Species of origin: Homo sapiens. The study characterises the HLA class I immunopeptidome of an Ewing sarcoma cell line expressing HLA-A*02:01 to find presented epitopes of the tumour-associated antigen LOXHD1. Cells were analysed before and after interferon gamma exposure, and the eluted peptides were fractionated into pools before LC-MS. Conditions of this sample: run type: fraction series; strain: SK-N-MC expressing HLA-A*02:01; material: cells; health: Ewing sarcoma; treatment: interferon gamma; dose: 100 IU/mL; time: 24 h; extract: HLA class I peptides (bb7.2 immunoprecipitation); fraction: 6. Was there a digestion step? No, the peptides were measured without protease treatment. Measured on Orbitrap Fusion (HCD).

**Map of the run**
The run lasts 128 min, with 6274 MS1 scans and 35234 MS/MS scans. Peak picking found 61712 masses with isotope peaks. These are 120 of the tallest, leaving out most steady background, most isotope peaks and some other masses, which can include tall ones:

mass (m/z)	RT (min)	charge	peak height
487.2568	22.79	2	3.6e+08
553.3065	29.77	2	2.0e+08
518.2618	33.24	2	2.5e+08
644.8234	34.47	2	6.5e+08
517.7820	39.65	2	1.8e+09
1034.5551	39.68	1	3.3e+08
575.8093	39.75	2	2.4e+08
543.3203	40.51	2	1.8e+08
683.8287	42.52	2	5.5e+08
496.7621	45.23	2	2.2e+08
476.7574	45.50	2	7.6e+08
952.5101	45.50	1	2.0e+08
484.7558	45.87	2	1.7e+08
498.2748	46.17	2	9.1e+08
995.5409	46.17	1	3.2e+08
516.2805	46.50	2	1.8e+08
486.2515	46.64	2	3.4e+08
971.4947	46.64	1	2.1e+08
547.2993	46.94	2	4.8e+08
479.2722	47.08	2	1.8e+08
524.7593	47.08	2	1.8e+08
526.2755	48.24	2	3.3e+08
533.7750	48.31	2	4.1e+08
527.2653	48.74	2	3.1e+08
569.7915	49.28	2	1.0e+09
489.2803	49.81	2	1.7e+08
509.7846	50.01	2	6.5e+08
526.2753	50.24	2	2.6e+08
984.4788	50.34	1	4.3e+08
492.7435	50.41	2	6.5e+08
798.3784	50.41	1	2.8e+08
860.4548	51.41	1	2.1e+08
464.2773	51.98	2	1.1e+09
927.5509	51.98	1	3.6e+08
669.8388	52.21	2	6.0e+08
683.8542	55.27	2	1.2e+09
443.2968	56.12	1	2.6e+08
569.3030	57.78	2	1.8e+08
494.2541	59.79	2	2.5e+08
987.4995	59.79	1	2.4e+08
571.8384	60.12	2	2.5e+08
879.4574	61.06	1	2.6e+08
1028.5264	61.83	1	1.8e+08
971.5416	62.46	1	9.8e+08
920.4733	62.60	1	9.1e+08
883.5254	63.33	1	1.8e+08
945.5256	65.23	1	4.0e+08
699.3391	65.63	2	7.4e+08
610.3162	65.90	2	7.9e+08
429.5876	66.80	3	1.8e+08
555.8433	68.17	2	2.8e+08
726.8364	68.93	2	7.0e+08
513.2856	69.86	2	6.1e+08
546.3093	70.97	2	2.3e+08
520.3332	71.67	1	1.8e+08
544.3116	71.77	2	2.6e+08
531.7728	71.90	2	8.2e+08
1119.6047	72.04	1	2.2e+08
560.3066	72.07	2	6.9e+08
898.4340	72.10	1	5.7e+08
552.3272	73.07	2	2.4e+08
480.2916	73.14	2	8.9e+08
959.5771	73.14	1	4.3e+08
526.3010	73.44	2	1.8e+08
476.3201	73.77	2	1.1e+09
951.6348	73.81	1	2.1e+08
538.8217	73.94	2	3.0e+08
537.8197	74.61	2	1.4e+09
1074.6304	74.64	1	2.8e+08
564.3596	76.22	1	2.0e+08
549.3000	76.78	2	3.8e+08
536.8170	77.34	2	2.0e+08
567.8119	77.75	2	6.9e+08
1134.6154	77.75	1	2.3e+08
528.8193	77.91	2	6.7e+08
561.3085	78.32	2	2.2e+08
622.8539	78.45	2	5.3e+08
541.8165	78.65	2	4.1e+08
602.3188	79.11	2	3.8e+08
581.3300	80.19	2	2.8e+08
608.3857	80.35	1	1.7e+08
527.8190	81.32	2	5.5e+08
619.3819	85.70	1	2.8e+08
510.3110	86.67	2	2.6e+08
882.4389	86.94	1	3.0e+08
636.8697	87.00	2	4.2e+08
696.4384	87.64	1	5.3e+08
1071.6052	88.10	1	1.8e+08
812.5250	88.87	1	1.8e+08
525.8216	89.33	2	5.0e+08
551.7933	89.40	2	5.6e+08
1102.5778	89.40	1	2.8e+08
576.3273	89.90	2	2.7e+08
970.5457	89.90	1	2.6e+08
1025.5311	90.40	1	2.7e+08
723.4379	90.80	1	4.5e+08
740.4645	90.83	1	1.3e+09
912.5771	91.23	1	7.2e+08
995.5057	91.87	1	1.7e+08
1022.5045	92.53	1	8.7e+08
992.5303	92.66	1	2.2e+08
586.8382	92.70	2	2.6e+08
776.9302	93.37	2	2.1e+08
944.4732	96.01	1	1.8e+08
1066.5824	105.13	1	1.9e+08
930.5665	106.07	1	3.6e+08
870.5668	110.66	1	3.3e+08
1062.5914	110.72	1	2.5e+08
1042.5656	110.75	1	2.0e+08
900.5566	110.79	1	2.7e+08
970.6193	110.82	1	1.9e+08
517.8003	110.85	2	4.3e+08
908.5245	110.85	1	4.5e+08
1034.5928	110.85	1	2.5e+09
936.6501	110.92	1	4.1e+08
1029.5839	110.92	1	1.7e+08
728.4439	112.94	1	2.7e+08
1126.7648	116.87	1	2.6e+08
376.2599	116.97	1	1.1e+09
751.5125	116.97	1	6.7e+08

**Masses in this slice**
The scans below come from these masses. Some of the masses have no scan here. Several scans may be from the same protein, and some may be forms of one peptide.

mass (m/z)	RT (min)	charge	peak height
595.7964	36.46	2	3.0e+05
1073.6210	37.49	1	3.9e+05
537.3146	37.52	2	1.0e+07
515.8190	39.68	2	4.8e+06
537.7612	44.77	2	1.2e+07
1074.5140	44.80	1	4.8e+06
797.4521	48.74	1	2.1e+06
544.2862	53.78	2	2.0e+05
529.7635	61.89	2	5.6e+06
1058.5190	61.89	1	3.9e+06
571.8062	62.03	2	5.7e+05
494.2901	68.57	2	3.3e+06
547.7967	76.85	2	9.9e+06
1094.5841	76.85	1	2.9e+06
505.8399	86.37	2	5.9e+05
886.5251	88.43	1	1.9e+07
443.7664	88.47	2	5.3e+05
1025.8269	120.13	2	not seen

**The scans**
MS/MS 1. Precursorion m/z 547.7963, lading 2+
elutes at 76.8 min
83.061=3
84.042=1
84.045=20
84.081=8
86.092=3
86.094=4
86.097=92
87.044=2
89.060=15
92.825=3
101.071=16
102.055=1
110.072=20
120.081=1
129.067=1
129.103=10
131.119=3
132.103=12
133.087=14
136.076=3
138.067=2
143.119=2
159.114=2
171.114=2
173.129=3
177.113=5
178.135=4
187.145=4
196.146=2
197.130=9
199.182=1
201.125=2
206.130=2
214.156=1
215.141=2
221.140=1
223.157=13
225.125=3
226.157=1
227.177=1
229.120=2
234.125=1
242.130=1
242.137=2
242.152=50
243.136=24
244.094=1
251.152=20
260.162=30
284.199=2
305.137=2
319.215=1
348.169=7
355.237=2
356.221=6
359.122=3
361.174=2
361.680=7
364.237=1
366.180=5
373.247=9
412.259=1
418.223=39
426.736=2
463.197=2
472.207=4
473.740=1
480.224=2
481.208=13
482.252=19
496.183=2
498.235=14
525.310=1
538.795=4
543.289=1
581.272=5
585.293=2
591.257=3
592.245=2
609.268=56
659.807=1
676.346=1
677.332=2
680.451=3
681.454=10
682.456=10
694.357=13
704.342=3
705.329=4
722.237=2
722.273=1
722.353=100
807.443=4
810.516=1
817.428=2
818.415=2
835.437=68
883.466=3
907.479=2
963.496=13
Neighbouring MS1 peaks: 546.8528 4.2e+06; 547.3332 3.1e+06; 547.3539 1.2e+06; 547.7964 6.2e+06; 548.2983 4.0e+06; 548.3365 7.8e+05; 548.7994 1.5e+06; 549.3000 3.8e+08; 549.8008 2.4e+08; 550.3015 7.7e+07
Annotation:
| m/z | ion |
|---|---|
| 132.10 | y1 |
| 260.16 | y2 |
| 373.25 | y3 |
| 251.15 | b2 |
| 366.18 | b3 |
| 481.21 | b4 |
| 609.27 | b5 |
| 305.14 | b5^2 |
| 722.35 | b6 |
| 361.68 | b6^2 |
| 835.44 | b7 |
| 418.22 | b7^2 |
| 963.50 | b8 |
| 482.25 | b8^2 |
| 242.15 | y2-H2O |
| 243.14 | y2-NH3 |
| 355.24 | y3-H2O |
| 356.22 | y3-NH3 |
| 348.17 | b3-H2O |
| 463.20 | b4-H2O |
| 591.26 | b5-H2O |
| 592.25 | b5-NH3 |
| 704.34 | b6-H2O |
| 705.33 | b6-NH3 |
| 817.43 | b7-H2O |
| 818.42 | b7-NH3 |
| 473.74 | b8-NH3^2 |
| 223.16 | a2 |
| 581.27 | a5 |
| 694.36 | a6 |
| 807.44 | a7 |
| 538.80 | prec-H2O^2 |
| 199.18 | internal IL-CO |
| 201.13 | internal LD-CO |
| 227.18 | internal IL |
| 229.12 | internal LD |
| 244.09 | internal DQ |
| 359.12 | internal DDQ |
| 472.21 | internal LDDQ |
| 84.05 | imm. Q-NH3 |
| 86.10 | imm. L/I |
| 101.07 | imm. Q |
| 110.07 | imm. H |
Top hit: HLDDQILQL [98%]

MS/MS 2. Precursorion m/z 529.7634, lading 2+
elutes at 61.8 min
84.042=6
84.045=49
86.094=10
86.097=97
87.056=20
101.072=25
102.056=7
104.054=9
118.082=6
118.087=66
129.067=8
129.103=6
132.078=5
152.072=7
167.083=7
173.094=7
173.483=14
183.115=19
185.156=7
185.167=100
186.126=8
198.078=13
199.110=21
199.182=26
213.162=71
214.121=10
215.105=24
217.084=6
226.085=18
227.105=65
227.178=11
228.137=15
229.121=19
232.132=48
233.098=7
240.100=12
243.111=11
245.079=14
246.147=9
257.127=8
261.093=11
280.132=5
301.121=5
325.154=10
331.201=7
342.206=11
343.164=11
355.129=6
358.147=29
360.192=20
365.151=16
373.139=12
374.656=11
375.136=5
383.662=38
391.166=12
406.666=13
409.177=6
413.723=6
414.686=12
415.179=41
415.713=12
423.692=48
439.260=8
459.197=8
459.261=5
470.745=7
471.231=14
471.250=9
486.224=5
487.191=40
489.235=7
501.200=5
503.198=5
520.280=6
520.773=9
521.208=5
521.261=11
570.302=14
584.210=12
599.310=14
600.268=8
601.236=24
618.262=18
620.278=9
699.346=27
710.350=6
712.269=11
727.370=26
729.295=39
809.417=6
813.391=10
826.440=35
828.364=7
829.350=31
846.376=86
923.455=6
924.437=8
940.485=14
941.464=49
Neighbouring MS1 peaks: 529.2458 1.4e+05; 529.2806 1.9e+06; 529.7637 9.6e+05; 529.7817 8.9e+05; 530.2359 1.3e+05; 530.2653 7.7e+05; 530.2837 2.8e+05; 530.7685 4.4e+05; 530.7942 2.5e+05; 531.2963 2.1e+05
Annotation:
| m/z | ion |
|---|---|
| 118.09 | y1 |
| 246.15 | y2 |
| 360.19 | y3 |
| 489.24 | y4 |
| 620.28 | y5 |
| 846.38 | y7 |
| 213.16 | b2 |
| 439.26 | b4 |
| 570.30 | b5 |
| 699.35 | b6 |
| 813.39 | b7 |
| 228.14 | y2-H2O |
| 229.12 | y2-NH3 |
| 343.16 | y3-NH3 |
| 828.36 | y7-H2O |
| 829.35 | y7-NH3 |
| 185.17 | a2 |
| 521.26 | prec-NH3^2 |
| 358.15 | internal PEM |
| 375.14 | internal MEN |
| 471.23 | internal LPEM |
| 487.19 | internal PEME |
| 503.20 | internal MENQ |
| 601.24 | internal PEMEN |
| 729.30 | internal PEMENQ |
| 84.05 | imm. E-H2O |
| 86.10 | imm. L/I |
| 87.06 | imm. N |
| 101.07 | imm. Q |
| 102.06 | imm. E |
| 104.05 | imm. M |
Top hit: VLPEMENQV [99%]
Probable second peptide in the scan: LLDEQQVNV [z=2] - b2 227.18, y2 232.13, y3 331.20, b3 342.21, y4 459.26, b4 471.25, b5 599.31, b6 727.37, b7 826.44, b8 940.49

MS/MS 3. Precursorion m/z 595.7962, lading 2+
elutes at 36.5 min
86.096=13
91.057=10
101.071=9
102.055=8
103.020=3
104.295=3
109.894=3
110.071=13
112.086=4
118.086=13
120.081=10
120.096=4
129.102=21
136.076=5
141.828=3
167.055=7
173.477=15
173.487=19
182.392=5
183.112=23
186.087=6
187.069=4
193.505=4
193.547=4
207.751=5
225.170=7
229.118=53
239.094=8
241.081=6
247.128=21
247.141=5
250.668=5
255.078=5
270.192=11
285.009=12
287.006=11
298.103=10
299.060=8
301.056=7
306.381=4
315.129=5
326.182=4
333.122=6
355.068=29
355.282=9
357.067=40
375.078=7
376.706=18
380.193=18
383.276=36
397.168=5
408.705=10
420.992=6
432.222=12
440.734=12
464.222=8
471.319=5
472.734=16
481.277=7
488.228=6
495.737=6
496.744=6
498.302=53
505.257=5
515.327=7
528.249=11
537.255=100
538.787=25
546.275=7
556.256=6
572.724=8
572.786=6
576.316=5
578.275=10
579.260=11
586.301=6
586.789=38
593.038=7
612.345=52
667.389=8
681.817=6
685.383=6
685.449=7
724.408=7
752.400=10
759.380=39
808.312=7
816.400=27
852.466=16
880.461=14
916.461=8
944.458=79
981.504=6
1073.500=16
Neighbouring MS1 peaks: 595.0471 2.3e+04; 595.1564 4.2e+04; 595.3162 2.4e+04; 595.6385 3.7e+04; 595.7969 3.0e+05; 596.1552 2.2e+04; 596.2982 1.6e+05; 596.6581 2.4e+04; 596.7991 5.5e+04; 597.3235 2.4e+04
Annotation:
| m/z | ion |
|---|---|
| 118.09 | y1 |
| 247.13 | y2 |
| 808.31 | y7 |
| 270.19 | b2 |
| 383.28 | b3 |
| 498.30 | b4 |
| 612.35 | b5 |
| 759.38 | b6 |
| 380.19 | b6^2 |
| 816.40 | b7 |
| 408.71 | b7^2 |
| 944.46 | b8 |
| 472.73 | b8^2 |
| 1073.50 | b9 |
| 537.26 | b9^2 |
| 229.12 | y2-H2O |
| 481.28 | b4-NH3 |
| 752.40 | b7-CH4SO |
| 880.46 | b8-CH4SO |
| 464.22 | b8-NH3^2 |
| 528.25 | b9-H2O^2 |
| 355.28 | a3 |
| 916.46 | a8 |
| 586.79 | prec-H2O^2 |
| 186.09 | internal GQ |
| 315.13 | internal GQE |
| 333.12 | internal M(+15.99)GQ |
| 86.10 | imm. L/I |
| 101.07 | imm. Q |
| 102.06 | imm. E |
| 112.09 | imm. R-NH3 |
Top hit: RIIDNM(+15.99)GQEV [99%]

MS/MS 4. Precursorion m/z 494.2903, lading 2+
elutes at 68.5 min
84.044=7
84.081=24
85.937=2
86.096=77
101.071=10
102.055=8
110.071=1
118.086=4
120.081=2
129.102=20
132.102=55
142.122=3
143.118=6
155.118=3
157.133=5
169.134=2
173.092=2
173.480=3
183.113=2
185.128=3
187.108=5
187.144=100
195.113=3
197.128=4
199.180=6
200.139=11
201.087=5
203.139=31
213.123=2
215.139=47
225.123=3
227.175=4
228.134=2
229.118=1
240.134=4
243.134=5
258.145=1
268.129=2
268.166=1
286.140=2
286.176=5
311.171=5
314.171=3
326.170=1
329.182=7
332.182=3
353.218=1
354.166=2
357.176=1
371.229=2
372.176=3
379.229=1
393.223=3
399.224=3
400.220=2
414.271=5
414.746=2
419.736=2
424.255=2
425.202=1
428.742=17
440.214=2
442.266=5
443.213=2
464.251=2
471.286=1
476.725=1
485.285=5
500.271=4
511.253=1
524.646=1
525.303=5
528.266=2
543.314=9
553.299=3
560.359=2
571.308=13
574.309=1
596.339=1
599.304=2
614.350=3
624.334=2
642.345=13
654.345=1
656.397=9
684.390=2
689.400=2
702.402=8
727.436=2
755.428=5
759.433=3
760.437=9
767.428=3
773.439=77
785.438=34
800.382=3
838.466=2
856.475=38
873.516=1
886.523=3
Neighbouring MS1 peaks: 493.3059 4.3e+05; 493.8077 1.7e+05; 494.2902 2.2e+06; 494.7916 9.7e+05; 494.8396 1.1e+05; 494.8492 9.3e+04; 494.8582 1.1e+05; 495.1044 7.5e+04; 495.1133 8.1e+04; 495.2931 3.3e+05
Annotation:
| m/z | ion |
|---|---|
| 132.10 | y1 |
| 203.14 | y2 |
| 332.18 | y3 |
| 574.31 | y5 |
| 702.40 | y6 |
| 773.44 | y7 |
| 215.14 | b2 |
| 286.18 | b3 |
| 414.27 | b4 |
| 543.31 | b5 |
| 656.40 | b6 |
| 785.44 | b7 |
| 393.22 | b7^2 |
| 856.48 | b8 |
| 428.74 | b8^2 |
| 185.13 | y2-H2O |
| 314.17 | y3-H2O |
| 684.39 | y6-H2O |
| 755.43 | y7-H2O |
| 197.13 | b2-H2O |
| 268.17 | b3-H2O |
| 525.30 | b5-H2O |
| 767.43 | b7-H2O |
| 838.47 | b8-H2O |
| 419.74 | b8-H2O^2 |
| 187.14 | a2 |
| 485.29 | prec-H2O^2 |
| 173.09 | internal TA |
| 200.14 | internal AK |
| 201.09 | internal EA |
| 225.12 | internal EL-H2O |
| 240.13 | internal KE-H2O |
| 243.13 | internal EL |
| 258.15 | internal KE |
| 311.17 | internal AKE-H2O |
| 329.18 | internal AKE |
| 353.22 | internal KEL-H2O |
| 354.17 | internal ELE-H2O |
| 371.23 | internal KEL |
| 372.18 | internal ELE |
| 442.27 | internal AKEL |
| 443.21 | internal ELEA |
| 500.27 | internal KELE |
| 84.04 | imm. E-H2O |
| 84.08 | imm. K-NH3 |
| 86.10 | imm. L/I |
| 102.06 | imm. E |
Top hit: LTAKELEAL [90%]; TLAKELEAL [5%]

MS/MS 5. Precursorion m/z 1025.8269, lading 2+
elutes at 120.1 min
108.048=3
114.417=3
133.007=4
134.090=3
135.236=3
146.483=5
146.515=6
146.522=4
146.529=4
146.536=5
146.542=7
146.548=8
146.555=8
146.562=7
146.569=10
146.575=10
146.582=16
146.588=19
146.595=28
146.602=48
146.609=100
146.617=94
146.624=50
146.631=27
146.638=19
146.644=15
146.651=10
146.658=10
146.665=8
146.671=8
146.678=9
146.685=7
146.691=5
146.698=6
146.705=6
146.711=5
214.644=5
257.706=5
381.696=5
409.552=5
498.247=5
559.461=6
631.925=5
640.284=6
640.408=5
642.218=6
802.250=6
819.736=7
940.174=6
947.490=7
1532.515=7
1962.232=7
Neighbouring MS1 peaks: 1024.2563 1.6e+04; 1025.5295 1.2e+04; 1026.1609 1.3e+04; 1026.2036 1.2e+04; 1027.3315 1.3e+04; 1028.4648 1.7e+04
Annotation: none
Top hit: unknown

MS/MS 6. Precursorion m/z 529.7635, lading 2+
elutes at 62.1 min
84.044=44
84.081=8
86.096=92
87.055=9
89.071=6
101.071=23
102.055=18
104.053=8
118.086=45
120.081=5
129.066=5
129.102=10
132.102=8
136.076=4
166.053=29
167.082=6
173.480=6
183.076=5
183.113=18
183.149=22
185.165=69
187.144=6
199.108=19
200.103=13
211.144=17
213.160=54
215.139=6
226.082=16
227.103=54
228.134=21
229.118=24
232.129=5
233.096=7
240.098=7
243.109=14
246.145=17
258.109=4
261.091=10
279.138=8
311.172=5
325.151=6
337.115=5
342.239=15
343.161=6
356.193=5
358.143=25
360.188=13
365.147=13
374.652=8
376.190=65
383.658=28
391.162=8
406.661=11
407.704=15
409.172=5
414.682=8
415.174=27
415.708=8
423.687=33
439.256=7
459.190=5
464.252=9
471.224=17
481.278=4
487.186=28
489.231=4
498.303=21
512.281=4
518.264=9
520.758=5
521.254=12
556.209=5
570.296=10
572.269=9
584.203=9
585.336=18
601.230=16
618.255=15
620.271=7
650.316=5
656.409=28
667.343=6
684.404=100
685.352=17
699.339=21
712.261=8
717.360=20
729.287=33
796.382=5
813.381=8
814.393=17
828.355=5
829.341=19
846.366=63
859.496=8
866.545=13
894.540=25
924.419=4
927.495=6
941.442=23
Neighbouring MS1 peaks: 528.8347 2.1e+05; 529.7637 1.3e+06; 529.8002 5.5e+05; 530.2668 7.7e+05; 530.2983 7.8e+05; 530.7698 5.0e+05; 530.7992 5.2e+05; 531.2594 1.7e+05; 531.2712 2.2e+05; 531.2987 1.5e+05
The same precursor as scan 2 and at about the same time. Recurring here: that scan's b6, b7, y1, y2, y3, y4, y5 and y7.
Annotation:
| m/z | ion |
|---|---|
| 118.09 | y1 |
| 246.15 | y2 |
| 360.19 | y3 |
| 489.23 | y4 |
| 620.27 | y5 |
| 846.37 | y7 |
| 213.16 | b2 |
| 439.26 | b4 |
| 570.30 | b5 |
| 699.34 | b6 |
| 813.38 | b7 |
| 941.44 | b8 |
| 228.13 | y2-H2O |
| 229.12 | y2-NH3 |
| 343.16 | y3-NH3 |
| 471.22 | y4-H2O |
| 828.36 | y7-H2O |
| 829.34 | y7-NH3 |
| 924.42 | b8-NH3 |
| 185.17 | a2 |
| 520.76 | prec-H2O^2 |
| 521.25 | prec-NH3^2 |
| 358.14 | internal PEM |
| 487.19 | internal PEME |
| 601.23 | internal PEMEN |
| 729.29 | internal PEMENQ |
| 84.04 | imm. E-H2O |
| 86.10 | imm. L/I |
| 87.06 | imm. N |
| 101.07 | imm. Q |
| 102.06 | imm. E |
| 104.05 | imm. M |
Top hit: VLPEMENQV [99%]
Probable second peptide in the scan: RLIDSVPLM(+15.99) [z=2] - y1 166.05, y2 279.14, y3 376.19, b4 498.30, b5 585.34, b6 684.40, b8 894.54

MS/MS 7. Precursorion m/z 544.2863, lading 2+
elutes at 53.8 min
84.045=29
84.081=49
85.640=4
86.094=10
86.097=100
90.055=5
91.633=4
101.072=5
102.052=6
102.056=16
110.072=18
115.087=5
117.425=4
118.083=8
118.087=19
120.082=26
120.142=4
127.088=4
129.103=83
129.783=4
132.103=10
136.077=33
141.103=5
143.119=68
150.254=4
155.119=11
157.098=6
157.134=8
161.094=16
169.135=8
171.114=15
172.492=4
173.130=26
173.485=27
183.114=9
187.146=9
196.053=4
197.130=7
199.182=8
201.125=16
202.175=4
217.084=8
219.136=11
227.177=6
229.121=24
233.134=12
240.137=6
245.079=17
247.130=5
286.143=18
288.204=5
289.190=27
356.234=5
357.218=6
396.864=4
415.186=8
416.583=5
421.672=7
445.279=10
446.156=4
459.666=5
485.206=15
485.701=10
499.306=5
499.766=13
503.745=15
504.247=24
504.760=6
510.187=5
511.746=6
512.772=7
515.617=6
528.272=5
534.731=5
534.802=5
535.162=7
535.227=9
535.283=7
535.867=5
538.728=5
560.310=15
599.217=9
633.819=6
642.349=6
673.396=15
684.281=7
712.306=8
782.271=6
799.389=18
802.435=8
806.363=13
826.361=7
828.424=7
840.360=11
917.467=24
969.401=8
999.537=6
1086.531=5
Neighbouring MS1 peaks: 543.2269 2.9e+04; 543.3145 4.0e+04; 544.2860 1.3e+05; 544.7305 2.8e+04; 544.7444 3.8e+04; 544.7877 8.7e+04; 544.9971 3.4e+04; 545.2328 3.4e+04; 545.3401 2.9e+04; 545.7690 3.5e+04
Annotation:
| m/z | ion |
|---|---|
| 90.06 | y1 |
| 161.09 | y2 |
| 289.19 | y3 |
| 445.28 | y5 |
| 560.31 | y6 |
| 673.40 | y7 |
| 802.44 | y8 |
| 917.47 | y9 |
| 171.11 | b2 |
| 286.14 | b3 |
| 415.19 | b4 |
| 528.27 | b5 |
| 799.39 | b8 |
| 499.77 | b10^2 |
| 143.12 | a2 |
| 535.28 | prec-H2O^2 |
| 356.23 | internal GVKA |
| 84.05 | imm. E-H2O |
| 84.08 | imm. K-NH3 |
| 86.10 | imm. L/I |
| 102.06 | imm. E |
Top hit: GLDELDGVKAA [99%]

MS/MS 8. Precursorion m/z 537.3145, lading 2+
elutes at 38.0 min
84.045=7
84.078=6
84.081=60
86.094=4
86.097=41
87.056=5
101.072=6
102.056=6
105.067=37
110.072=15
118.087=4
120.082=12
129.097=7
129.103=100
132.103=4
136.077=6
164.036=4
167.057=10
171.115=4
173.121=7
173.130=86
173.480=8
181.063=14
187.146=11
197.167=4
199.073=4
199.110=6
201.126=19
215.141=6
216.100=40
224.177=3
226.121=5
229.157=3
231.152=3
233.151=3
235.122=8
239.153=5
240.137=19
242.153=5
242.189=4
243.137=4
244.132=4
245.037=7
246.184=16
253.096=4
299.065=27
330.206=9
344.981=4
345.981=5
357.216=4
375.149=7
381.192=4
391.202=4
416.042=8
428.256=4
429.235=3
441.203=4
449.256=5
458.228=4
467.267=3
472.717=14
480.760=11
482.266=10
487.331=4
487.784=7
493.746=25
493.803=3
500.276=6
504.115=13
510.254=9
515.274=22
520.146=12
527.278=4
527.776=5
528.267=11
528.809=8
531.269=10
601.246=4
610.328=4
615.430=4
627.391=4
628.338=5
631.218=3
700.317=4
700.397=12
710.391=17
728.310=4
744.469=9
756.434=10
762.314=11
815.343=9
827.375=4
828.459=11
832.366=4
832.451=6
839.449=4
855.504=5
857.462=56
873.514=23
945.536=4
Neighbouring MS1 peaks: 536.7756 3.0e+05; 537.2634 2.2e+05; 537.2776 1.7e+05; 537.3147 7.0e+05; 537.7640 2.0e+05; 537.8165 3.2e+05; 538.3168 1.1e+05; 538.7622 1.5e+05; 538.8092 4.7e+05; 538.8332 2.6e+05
Annotation:
| m/z | ion |
|---|---|
| 118.09 | y1 |
| 246.18 | y2 |
| 487.33 | y4 |
| 615.43 | y5 |
| 744.47 | y6 |
| 873.51 | y7 |
| 493.80 | y8^2 |
| 201.13 | b2 |
| 700.40 | b6 |
| 828.46 | b7 |
| 229.16 | y2-NH3 |
| 357.22 | y3-NH3 |
| 855.50 | y7-H2O |
| 428.26 | y7-H2O^2 |
| 441.20 | b4-H2O |
| 173.13 | a2 |
| 528.81 | prec-NH3^2 |
| 500.28 | internal LEEK |
| 84.05 | imm. E-H2O |
| 84.08 | imm. K-NH3 |
| 86.10 | imm. L/I |
| 101.07 | imm. Q |
| 102.06 | imm. E |
Top hit: SLEEKLQKV [99%]

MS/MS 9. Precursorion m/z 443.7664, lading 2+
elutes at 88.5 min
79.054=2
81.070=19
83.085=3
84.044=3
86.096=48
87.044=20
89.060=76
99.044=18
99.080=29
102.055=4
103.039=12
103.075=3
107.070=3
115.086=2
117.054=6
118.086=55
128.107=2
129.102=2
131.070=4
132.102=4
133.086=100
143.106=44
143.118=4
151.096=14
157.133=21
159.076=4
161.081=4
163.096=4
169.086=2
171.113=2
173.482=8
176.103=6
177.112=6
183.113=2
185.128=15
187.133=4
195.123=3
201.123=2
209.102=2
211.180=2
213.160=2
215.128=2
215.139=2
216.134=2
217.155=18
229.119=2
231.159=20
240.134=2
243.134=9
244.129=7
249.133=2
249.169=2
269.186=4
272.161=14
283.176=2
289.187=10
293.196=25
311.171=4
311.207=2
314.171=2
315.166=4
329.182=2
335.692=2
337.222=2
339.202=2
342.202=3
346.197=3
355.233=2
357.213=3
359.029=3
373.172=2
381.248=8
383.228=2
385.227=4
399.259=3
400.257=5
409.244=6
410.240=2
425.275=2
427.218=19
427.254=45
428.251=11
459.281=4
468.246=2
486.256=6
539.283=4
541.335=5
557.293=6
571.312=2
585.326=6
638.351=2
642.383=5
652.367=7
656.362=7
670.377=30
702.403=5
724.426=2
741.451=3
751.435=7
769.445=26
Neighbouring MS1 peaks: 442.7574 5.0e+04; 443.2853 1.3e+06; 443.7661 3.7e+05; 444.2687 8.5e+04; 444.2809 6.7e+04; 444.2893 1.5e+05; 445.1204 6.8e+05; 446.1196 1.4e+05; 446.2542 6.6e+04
Annotation:
| m/z | ion |
|---|---|
| 118.09 | y1 |
| 217.16 | y2 |
| 346.20 | y3 |
| 459.28 | y4 |
| 702.40 | y7 |
| 185.13 | b2 |
| 272.16 | b3 |
| 329.18 | b4 |
| 428.25 | b5 |
| 541.34 | b6 |
| 670.38 | b7 |
| 769.45 | b8 |
| 311.17 | b4-H2O |
| 410.24 | b5-H2O |
| 652.37 | b7-H2O |
| 751.44 | b8-H2O |
| 157.13 | a2 |
| 400.26 | a5 |
| 642.38 | a7 |
| 741.45 | a8 |
| 244.13 | internal SGV |
| 342.20 | internal VLE |
| 357.21 | internal LSGV |
| 84.04 | imm. E-H2O |
| 86.10 | imm. L/I |
| 102.06 | imm. E |
Top hit: ALSGVLEVV [98%]

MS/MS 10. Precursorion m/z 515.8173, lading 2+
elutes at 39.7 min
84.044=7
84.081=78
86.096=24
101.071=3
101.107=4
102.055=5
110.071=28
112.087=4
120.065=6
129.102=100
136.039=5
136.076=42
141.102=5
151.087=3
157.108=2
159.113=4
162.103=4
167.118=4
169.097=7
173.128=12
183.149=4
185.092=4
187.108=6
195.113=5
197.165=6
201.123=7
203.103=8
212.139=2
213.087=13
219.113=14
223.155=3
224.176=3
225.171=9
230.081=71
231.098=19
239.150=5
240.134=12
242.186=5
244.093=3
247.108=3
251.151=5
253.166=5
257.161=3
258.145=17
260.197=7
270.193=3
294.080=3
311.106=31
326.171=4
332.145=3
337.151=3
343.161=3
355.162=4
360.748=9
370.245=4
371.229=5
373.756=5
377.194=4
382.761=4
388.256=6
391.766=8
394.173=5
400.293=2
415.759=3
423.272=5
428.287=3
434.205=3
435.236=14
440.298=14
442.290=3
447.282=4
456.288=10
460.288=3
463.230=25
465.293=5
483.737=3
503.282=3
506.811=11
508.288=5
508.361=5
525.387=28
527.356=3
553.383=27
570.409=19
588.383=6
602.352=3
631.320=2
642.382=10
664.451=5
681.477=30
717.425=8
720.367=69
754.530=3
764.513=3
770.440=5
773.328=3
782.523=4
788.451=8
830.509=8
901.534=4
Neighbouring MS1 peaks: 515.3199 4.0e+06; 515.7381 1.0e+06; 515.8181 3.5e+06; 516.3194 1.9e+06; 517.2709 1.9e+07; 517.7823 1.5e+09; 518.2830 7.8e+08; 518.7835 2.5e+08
Annotation:
| m/z | ion |
|---|---|
| 120.07 | y1 |
| 270.19 | b2 |
| 440.30 | b4 |
| 553.38 | b5 |
| 681.48 | b6 |
| 782.52 | b7 |
| 391.77 | b7^2 |
| 456.29 | b8^2 |
| 102.06 | y1-H2O |
| 231.10 | y2-H2O |
| 332.15 | y3-H2O |
| 253.17 | b2-NH3 |
| 423.27 | b4-NH3 |
| 212.14 | b4-NH3^2 |
| 664.45 | b6-NH3 |
| 764.51 | b7-H2O |
| 382.76 | b7-H2O^2 |
| 447.28 | b8-H2O^2 |
| 525.39 | a5 |
| 754.53 | a7 |
| 506.81 | prec-H2O^2 |
| 84.04 | imm. E-H2O |
| 84.08 | imm. K-NH3 |
| 86.10 | imm. L/I |
| 101.11 | imm. K |
| 112.09 | imm. R-NH3 |
Top hit: RLLGIKTET [99%]
Probable second peptide in the scan: KLSVVDQKL [z=2] - b2 242.19, y2 260.20, y3 388.26, b4 428.29, y4 503.28, b5 527.36, y5 602.35, b6 642.38, b7 770.44, y7 788.45, y8 901.53

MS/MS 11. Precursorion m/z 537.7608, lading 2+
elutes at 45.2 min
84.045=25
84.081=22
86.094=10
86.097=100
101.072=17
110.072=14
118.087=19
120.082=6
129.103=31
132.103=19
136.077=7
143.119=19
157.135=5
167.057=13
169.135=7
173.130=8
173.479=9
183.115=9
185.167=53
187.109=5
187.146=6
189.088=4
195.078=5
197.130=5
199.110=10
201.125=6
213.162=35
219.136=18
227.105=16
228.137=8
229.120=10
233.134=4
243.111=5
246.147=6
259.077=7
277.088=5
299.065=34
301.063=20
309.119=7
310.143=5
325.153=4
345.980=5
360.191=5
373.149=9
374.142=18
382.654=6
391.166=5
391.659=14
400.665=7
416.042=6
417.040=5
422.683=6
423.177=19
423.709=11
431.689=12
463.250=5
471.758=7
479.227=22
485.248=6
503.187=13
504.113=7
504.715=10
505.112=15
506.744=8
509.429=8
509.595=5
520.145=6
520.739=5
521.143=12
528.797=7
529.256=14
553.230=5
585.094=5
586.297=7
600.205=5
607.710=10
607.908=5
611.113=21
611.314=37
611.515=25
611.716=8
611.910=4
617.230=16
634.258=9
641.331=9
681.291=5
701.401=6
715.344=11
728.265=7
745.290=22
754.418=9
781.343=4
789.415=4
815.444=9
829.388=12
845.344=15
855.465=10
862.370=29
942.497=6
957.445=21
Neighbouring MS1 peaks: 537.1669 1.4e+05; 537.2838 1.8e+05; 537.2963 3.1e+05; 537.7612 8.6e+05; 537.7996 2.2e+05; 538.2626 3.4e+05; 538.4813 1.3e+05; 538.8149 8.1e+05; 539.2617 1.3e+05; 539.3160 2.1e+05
Compared with scan 6, this peptide measures about 15.99 Da heavier. The peaks in common include scan 6's b2, y1, y2 and y3. Shifted by that mass: scan 6's b5 to 586.30, b6 to 715.34, b7 to 829.39, b8 to 957.45, y7 to 862.37.
Annotation:
| m/z | ion |
|---|---|
| 118.09 | y1 |
| 246.15 | y2 |
| 360.19 | y3 |
| 862.37 | y7 |
| 213.16 | b2 |
| 586.30 | b5 |
| 715.34 | b6 |
| 829.39 | b7 |
| 957.45 | b8 |
| 228.14 | y2-H2O |
| 229.12 | y2-NH3 |
| 845.34 | y7-NH3 |
| 185.17 | a2 |
| 529.26 | prec-NH3^2 |
| 374.14 | internal PEM(+15.99) |
| 503.19 | internal PEM(+15.99)E |
| 617.23 | internal PEM(+15.99)EN |
| 745.29 | internal PEM(+15.99)ENQ |
| 84.05 | imm. E-H2O |
| 86.10 | imm. L/I |
| 101.07 | imm. Q |
Top hit: VLPEM(+15.99)ENQV [99%]

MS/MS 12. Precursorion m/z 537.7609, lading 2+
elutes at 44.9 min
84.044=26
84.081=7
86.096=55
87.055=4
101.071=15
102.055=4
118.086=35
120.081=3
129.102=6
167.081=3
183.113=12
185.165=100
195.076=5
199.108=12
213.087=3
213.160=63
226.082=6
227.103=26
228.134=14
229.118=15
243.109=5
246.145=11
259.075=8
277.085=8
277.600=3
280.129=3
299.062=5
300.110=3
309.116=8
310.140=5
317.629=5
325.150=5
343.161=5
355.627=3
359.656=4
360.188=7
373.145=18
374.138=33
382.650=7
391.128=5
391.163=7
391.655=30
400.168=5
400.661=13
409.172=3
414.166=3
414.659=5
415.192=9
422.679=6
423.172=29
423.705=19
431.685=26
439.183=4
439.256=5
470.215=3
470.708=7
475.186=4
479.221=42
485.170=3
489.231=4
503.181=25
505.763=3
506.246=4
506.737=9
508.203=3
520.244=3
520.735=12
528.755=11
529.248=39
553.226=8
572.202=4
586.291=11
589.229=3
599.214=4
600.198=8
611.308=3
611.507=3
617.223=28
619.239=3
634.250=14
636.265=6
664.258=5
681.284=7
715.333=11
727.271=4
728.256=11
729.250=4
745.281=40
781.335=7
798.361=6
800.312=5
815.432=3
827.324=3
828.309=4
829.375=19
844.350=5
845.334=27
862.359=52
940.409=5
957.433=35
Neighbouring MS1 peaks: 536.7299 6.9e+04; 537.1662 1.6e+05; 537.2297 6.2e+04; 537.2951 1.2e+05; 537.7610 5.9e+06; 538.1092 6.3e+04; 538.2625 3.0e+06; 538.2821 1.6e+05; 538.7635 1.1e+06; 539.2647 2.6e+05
Same precursor as scan 11 and at about the same time. The peaks in common include that scan's b5, b6, b7, b8, y1, y2, y3 and y7.
Annotation:
| m/z | ion |
|---|---|
| 118.09 | y1 |
| 246.15 | y2 |
| 360.19 | y3 |
| 489.23 | y4 |
| 636.27 | y5 |
| 862.36 | y7 |
| 213.16 | b2 |
| 439.26 | b4 |
| 586.29 | b5 |
| 715.33 | b6 |
| 829.38 | b7 |
| 957.43 | b8 |
| 228.13 | y2-H2O |
| 229.12 | y2-NH3 |
| 343.16 | y3-NH3 |
| 619.24 | y5-NH3 |
| 798.36 | y7-CH4SO |
| 844.35 | y7-H2O |
| 845.33 | y7-NH3 |
| 940.41 | b8-NH3 |
| 185.17 | a2 |
| 505.76 | prec-CH4SO^2 |
| 528.76 | prec-H2O^2 |
| 529.25 | prec-NH3^2 |
| 199.11 | internal PE-CO |
| 227.10 | internal PE |
| 243.11 | internal NQ |
| 259.08 | internal EM(+15.99)-H2O |
| 277.09 | internal EM(+15.99) |
| 374.14 | internal PEM(+15.99) |
| 391.13 | internal M(+15.99)EN |
| 503.18 | internal PEM(+15.99)E |
| 617.22 | internal PEM(+15.99)EN |
| 745.28 | internal PEM(+15.99)ENQ |
| 84.04 | imm. E-H2O |
| 86.10 | imm. L/I |
| 87.06 | imm. N |
| 101.07 | imm. Q |
| 102.06 | imm. E |
Top hit: VLPEM(+15.99)ENQV [99%]

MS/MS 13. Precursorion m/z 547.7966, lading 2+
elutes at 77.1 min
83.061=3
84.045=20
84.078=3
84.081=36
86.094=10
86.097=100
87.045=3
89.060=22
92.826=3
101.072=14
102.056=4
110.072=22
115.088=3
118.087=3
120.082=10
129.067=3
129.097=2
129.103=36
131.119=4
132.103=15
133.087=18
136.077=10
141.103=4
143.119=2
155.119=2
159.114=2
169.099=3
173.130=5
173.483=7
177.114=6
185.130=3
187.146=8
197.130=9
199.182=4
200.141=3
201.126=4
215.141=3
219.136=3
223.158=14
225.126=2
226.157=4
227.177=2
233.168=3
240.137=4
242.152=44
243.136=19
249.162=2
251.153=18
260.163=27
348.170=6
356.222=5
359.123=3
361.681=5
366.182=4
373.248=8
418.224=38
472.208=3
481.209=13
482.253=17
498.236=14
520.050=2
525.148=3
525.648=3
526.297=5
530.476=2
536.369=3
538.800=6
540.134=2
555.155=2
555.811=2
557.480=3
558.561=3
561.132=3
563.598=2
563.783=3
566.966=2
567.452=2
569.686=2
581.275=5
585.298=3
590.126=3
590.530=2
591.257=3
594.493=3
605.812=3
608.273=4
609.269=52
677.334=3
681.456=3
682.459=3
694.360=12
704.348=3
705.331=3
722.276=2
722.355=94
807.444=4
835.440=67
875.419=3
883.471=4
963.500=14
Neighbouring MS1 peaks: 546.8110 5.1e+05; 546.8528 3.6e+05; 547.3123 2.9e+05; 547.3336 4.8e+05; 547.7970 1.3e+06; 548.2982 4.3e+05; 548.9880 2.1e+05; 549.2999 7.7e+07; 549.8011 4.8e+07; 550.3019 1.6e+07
The same precursor as scan 1 and at about the same time. The peaks in common include that scan's b6^2, b7, b7^2, b8, b8^2, y1, y2 and y3.
Annotation:
| m/z | ion |
|---|---|
| 132.10 | y1 |
| 260.16 | y2 |
| 373.25 | y3 |
| 251.15 | b2 |
| 366.18 | b3 |
| 481.21 | b4 |
| 609.27 | b5 |
| 722.36 | b6 |
| 361.68 | b6^2 |
| 835.44 | b7 |
| 418.22 | b7^2 |
| 963.50 | b8 |
| 482.25 | b8^2 |
| 242.15 | y2-H2O |
| 243.14 | y2-NH3 |
| 356.22 | y3-NH3 |
| 348.17 | b3-H2O |
| 591.26 | b5-H2O |
| 704.35 | b6-H2O |
| 705.33 | b6-NH3 |
| 223.16 | a2 |
| 581.28 | a5 |
| 694.36 | a6 |
| 807.44 | a7 |
| 538.80 | prec-H2O^2 |
| 199.18 | internal IL-CO |
| 227.18 | internal IL |
| 359.12 | internal DDQ |
| 472.21 | internal LDDQ |
| 84.05 | imm. Q-NH3 |
| 86.10 | imm. L/I |
| 101.07 | imm. Q |
| 110.07 | imm. H |
Top hit: HLDDQILQL [99%]

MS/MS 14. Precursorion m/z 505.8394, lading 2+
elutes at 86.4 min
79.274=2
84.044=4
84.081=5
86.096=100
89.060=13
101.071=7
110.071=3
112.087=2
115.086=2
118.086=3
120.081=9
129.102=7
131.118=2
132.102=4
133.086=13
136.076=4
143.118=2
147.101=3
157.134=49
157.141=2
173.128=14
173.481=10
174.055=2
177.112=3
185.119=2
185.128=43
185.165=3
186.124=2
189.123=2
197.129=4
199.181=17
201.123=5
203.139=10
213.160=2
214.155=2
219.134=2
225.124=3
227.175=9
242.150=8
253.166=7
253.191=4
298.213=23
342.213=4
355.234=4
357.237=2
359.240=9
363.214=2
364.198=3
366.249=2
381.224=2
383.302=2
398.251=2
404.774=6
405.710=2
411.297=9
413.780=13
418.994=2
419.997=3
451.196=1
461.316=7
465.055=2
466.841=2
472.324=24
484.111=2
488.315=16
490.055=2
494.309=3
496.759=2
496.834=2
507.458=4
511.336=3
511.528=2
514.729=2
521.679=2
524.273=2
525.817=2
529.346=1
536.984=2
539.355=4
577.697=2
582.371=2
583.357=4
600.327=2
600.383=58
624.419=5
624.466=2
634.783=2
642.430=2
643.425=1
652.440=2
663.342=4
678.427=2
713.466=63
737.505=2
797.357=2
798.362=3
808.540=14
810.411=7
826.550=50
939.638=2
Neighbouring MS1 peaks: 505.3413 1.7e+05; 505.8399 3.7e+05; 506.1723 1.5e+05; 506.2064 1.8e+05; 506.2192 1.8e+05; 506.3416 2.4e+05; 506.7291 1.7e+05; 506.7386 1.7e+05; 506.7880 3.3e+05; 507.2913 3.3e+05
Annotation:
| m/z | ion |
|---|---|
| 203.14 | y2 |
| 359.24 | y3 |
| 472.32 | y4 |
| 600.38 | y5 |
| 713.47 | y6 |
| 357.24 | y6^2 |
| 826.55 | y7 |
| 413.78 | y7^2 |
| 939.64 | y8 |
| 185.13 | b2 |
| 298.21 | b3 |
| 411.30 | b4 |
| 539.36 | b5 |
| 652.44 | b6 |
| 808.54 | b7 |
| 404.77 | b7^2 |
| 461.32 | b8^2 |
| 342.21 | y3-NH3 |
| 583.36 | y5-NH3 |
| 157.13 | a2 |
| 383.30 | a4 |
| 496.83 | prec-H2O^2 |
| 199.18 | internal LL-CO |
| 214.16 | internal LQ-CO |
| 227.18 | internal LL |
| 242.15 | internal LQ |
| 355.23 | internal LLQ |
| 398.25 | internal QLR |
| 511.34 | internal LQLR |
| 84.04 | imm. Q-NH3 |
| 86.10 | imm. L/I |
| 101.07 | imm. Q |
| 112.09 | imm. R-NH3 |
Top hit: ALLLQLRLA [99%]

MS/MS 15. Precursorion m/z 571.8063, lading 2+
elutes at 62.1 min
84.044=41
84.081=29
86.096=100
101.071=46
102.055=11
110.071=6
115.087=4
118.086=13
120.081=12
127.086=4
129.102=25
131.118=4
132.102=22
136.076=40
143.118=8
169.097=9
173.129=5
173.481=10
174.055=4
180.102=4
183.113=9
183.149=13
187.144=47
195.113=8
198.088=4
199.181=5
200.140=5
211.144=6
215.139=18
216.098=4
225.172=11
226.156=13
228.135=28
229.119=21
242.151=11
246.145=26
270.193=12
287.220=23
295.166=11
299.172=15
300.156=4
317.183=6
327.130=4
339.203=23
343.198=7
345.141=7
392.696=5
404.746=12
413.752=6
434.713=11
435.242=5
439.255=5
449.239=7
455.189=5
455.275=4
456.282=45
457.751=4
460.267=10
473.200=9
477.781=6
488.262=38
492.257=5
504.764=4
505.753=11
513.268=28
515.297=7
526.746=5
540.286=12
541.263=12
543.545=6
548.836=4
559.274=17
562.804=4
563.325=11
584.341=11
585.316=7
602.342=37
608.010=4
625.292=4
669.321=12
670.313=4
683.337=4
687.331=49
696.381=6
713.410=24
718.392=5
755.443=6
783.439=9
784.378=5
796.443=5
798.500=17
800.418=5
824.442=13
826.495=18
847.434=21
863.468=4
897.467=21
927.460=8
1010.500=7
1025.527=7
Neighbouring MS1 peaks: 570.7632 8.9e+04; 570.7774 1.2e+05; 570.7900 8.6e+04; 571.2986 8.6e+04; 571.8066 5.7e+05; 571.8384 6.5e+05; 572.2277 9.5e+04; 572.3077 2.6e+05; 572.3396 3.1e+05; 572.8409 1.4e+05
Annotation:
| m/z | ion |
|---|---|
| 118.09 | y1 |
| 246.15 | y2 |
| 456.28 | y4 |
| 584.34 | y5 |
| 800.42 | y7 |
| 215.14 | b2 |
| 343.20 | b3 |
| 559.27 | b5 |
| 687.33 | b6 |
| 784.38 | b7 |
| 897.47 | b8 |
| 1025.53 | b9 |
| 228.14 | y2-H2O |
| 229.12 | y2-NH3 |
| 439.26 | y4-NH3 |
| 541.26 | b5-H2O |
| 669.32 | b6-H2O |
| 187.14 | a2 |
| 562.80 | prec-H2O^2 |
| 327.13 | internal QSE-H2O |
| 339.20 | internal QPL |
| 345.14 | internal QSE |
| 473.20 | internal QSEQ |
| 84.04 | imm. E-H2O |
| 86.10 | imm. L/I |
| 101.07 | imm. Q |
| 102.06 | imm. E |
Top hit: TLQSEQPLQV [99%]

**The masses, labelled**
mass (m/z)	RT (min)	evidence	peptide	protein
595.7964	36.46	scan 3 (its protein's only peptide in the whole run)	RIIDNM(+15.99)GQEV	PLSCR1 (rests on one peptide)
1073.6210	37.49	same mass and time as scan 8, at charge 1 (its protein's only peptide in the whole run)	SLEEKLQKV	FHAD1 (rests on one peptide)
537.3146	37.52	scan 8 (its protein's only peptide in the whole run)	SLEEKLQKV	FHAD1 (rests on one peptide)
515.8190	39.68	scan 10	RLLGIKTET	BAZ1A
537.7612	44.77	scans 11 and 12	VLPEM(+15.99)ENQV	MSH2
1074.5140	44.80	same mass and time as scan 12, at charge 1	VLPEM(+15.99)ENQV	MSH2
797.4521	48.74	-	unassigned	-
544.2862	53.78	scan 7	GLDELDGVKAA	PRR14L
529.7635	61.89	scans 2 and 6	VLPEMENQV	MSH2
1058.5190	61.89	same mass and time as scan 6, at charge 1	VLPEMENQV	MSH2
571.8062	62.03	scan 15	TLQSEQPLQV	PSMC2
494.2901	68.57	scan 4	LTAKELEAL	NENF
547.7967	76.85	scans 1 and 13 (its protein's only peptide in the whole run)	HLDDQILQL	MAN2B2 (rests on one peptide)
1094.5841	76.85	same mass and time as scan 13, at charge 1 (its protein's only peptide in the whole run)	HLDDQILQL	MAN2B2 (rests on one peptide)
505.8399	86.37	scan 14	ALLLQLRLA	POGLUT3
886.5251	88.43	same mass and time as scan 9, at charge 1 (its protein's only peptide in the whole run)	ALSGVLEVV	TRIM65 (rests on one peptide)
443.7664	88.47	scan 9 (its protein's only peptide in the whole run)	ALSGVLEVV	TRIM65 (rests on one peptide)
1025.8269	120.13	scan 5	unassigned	-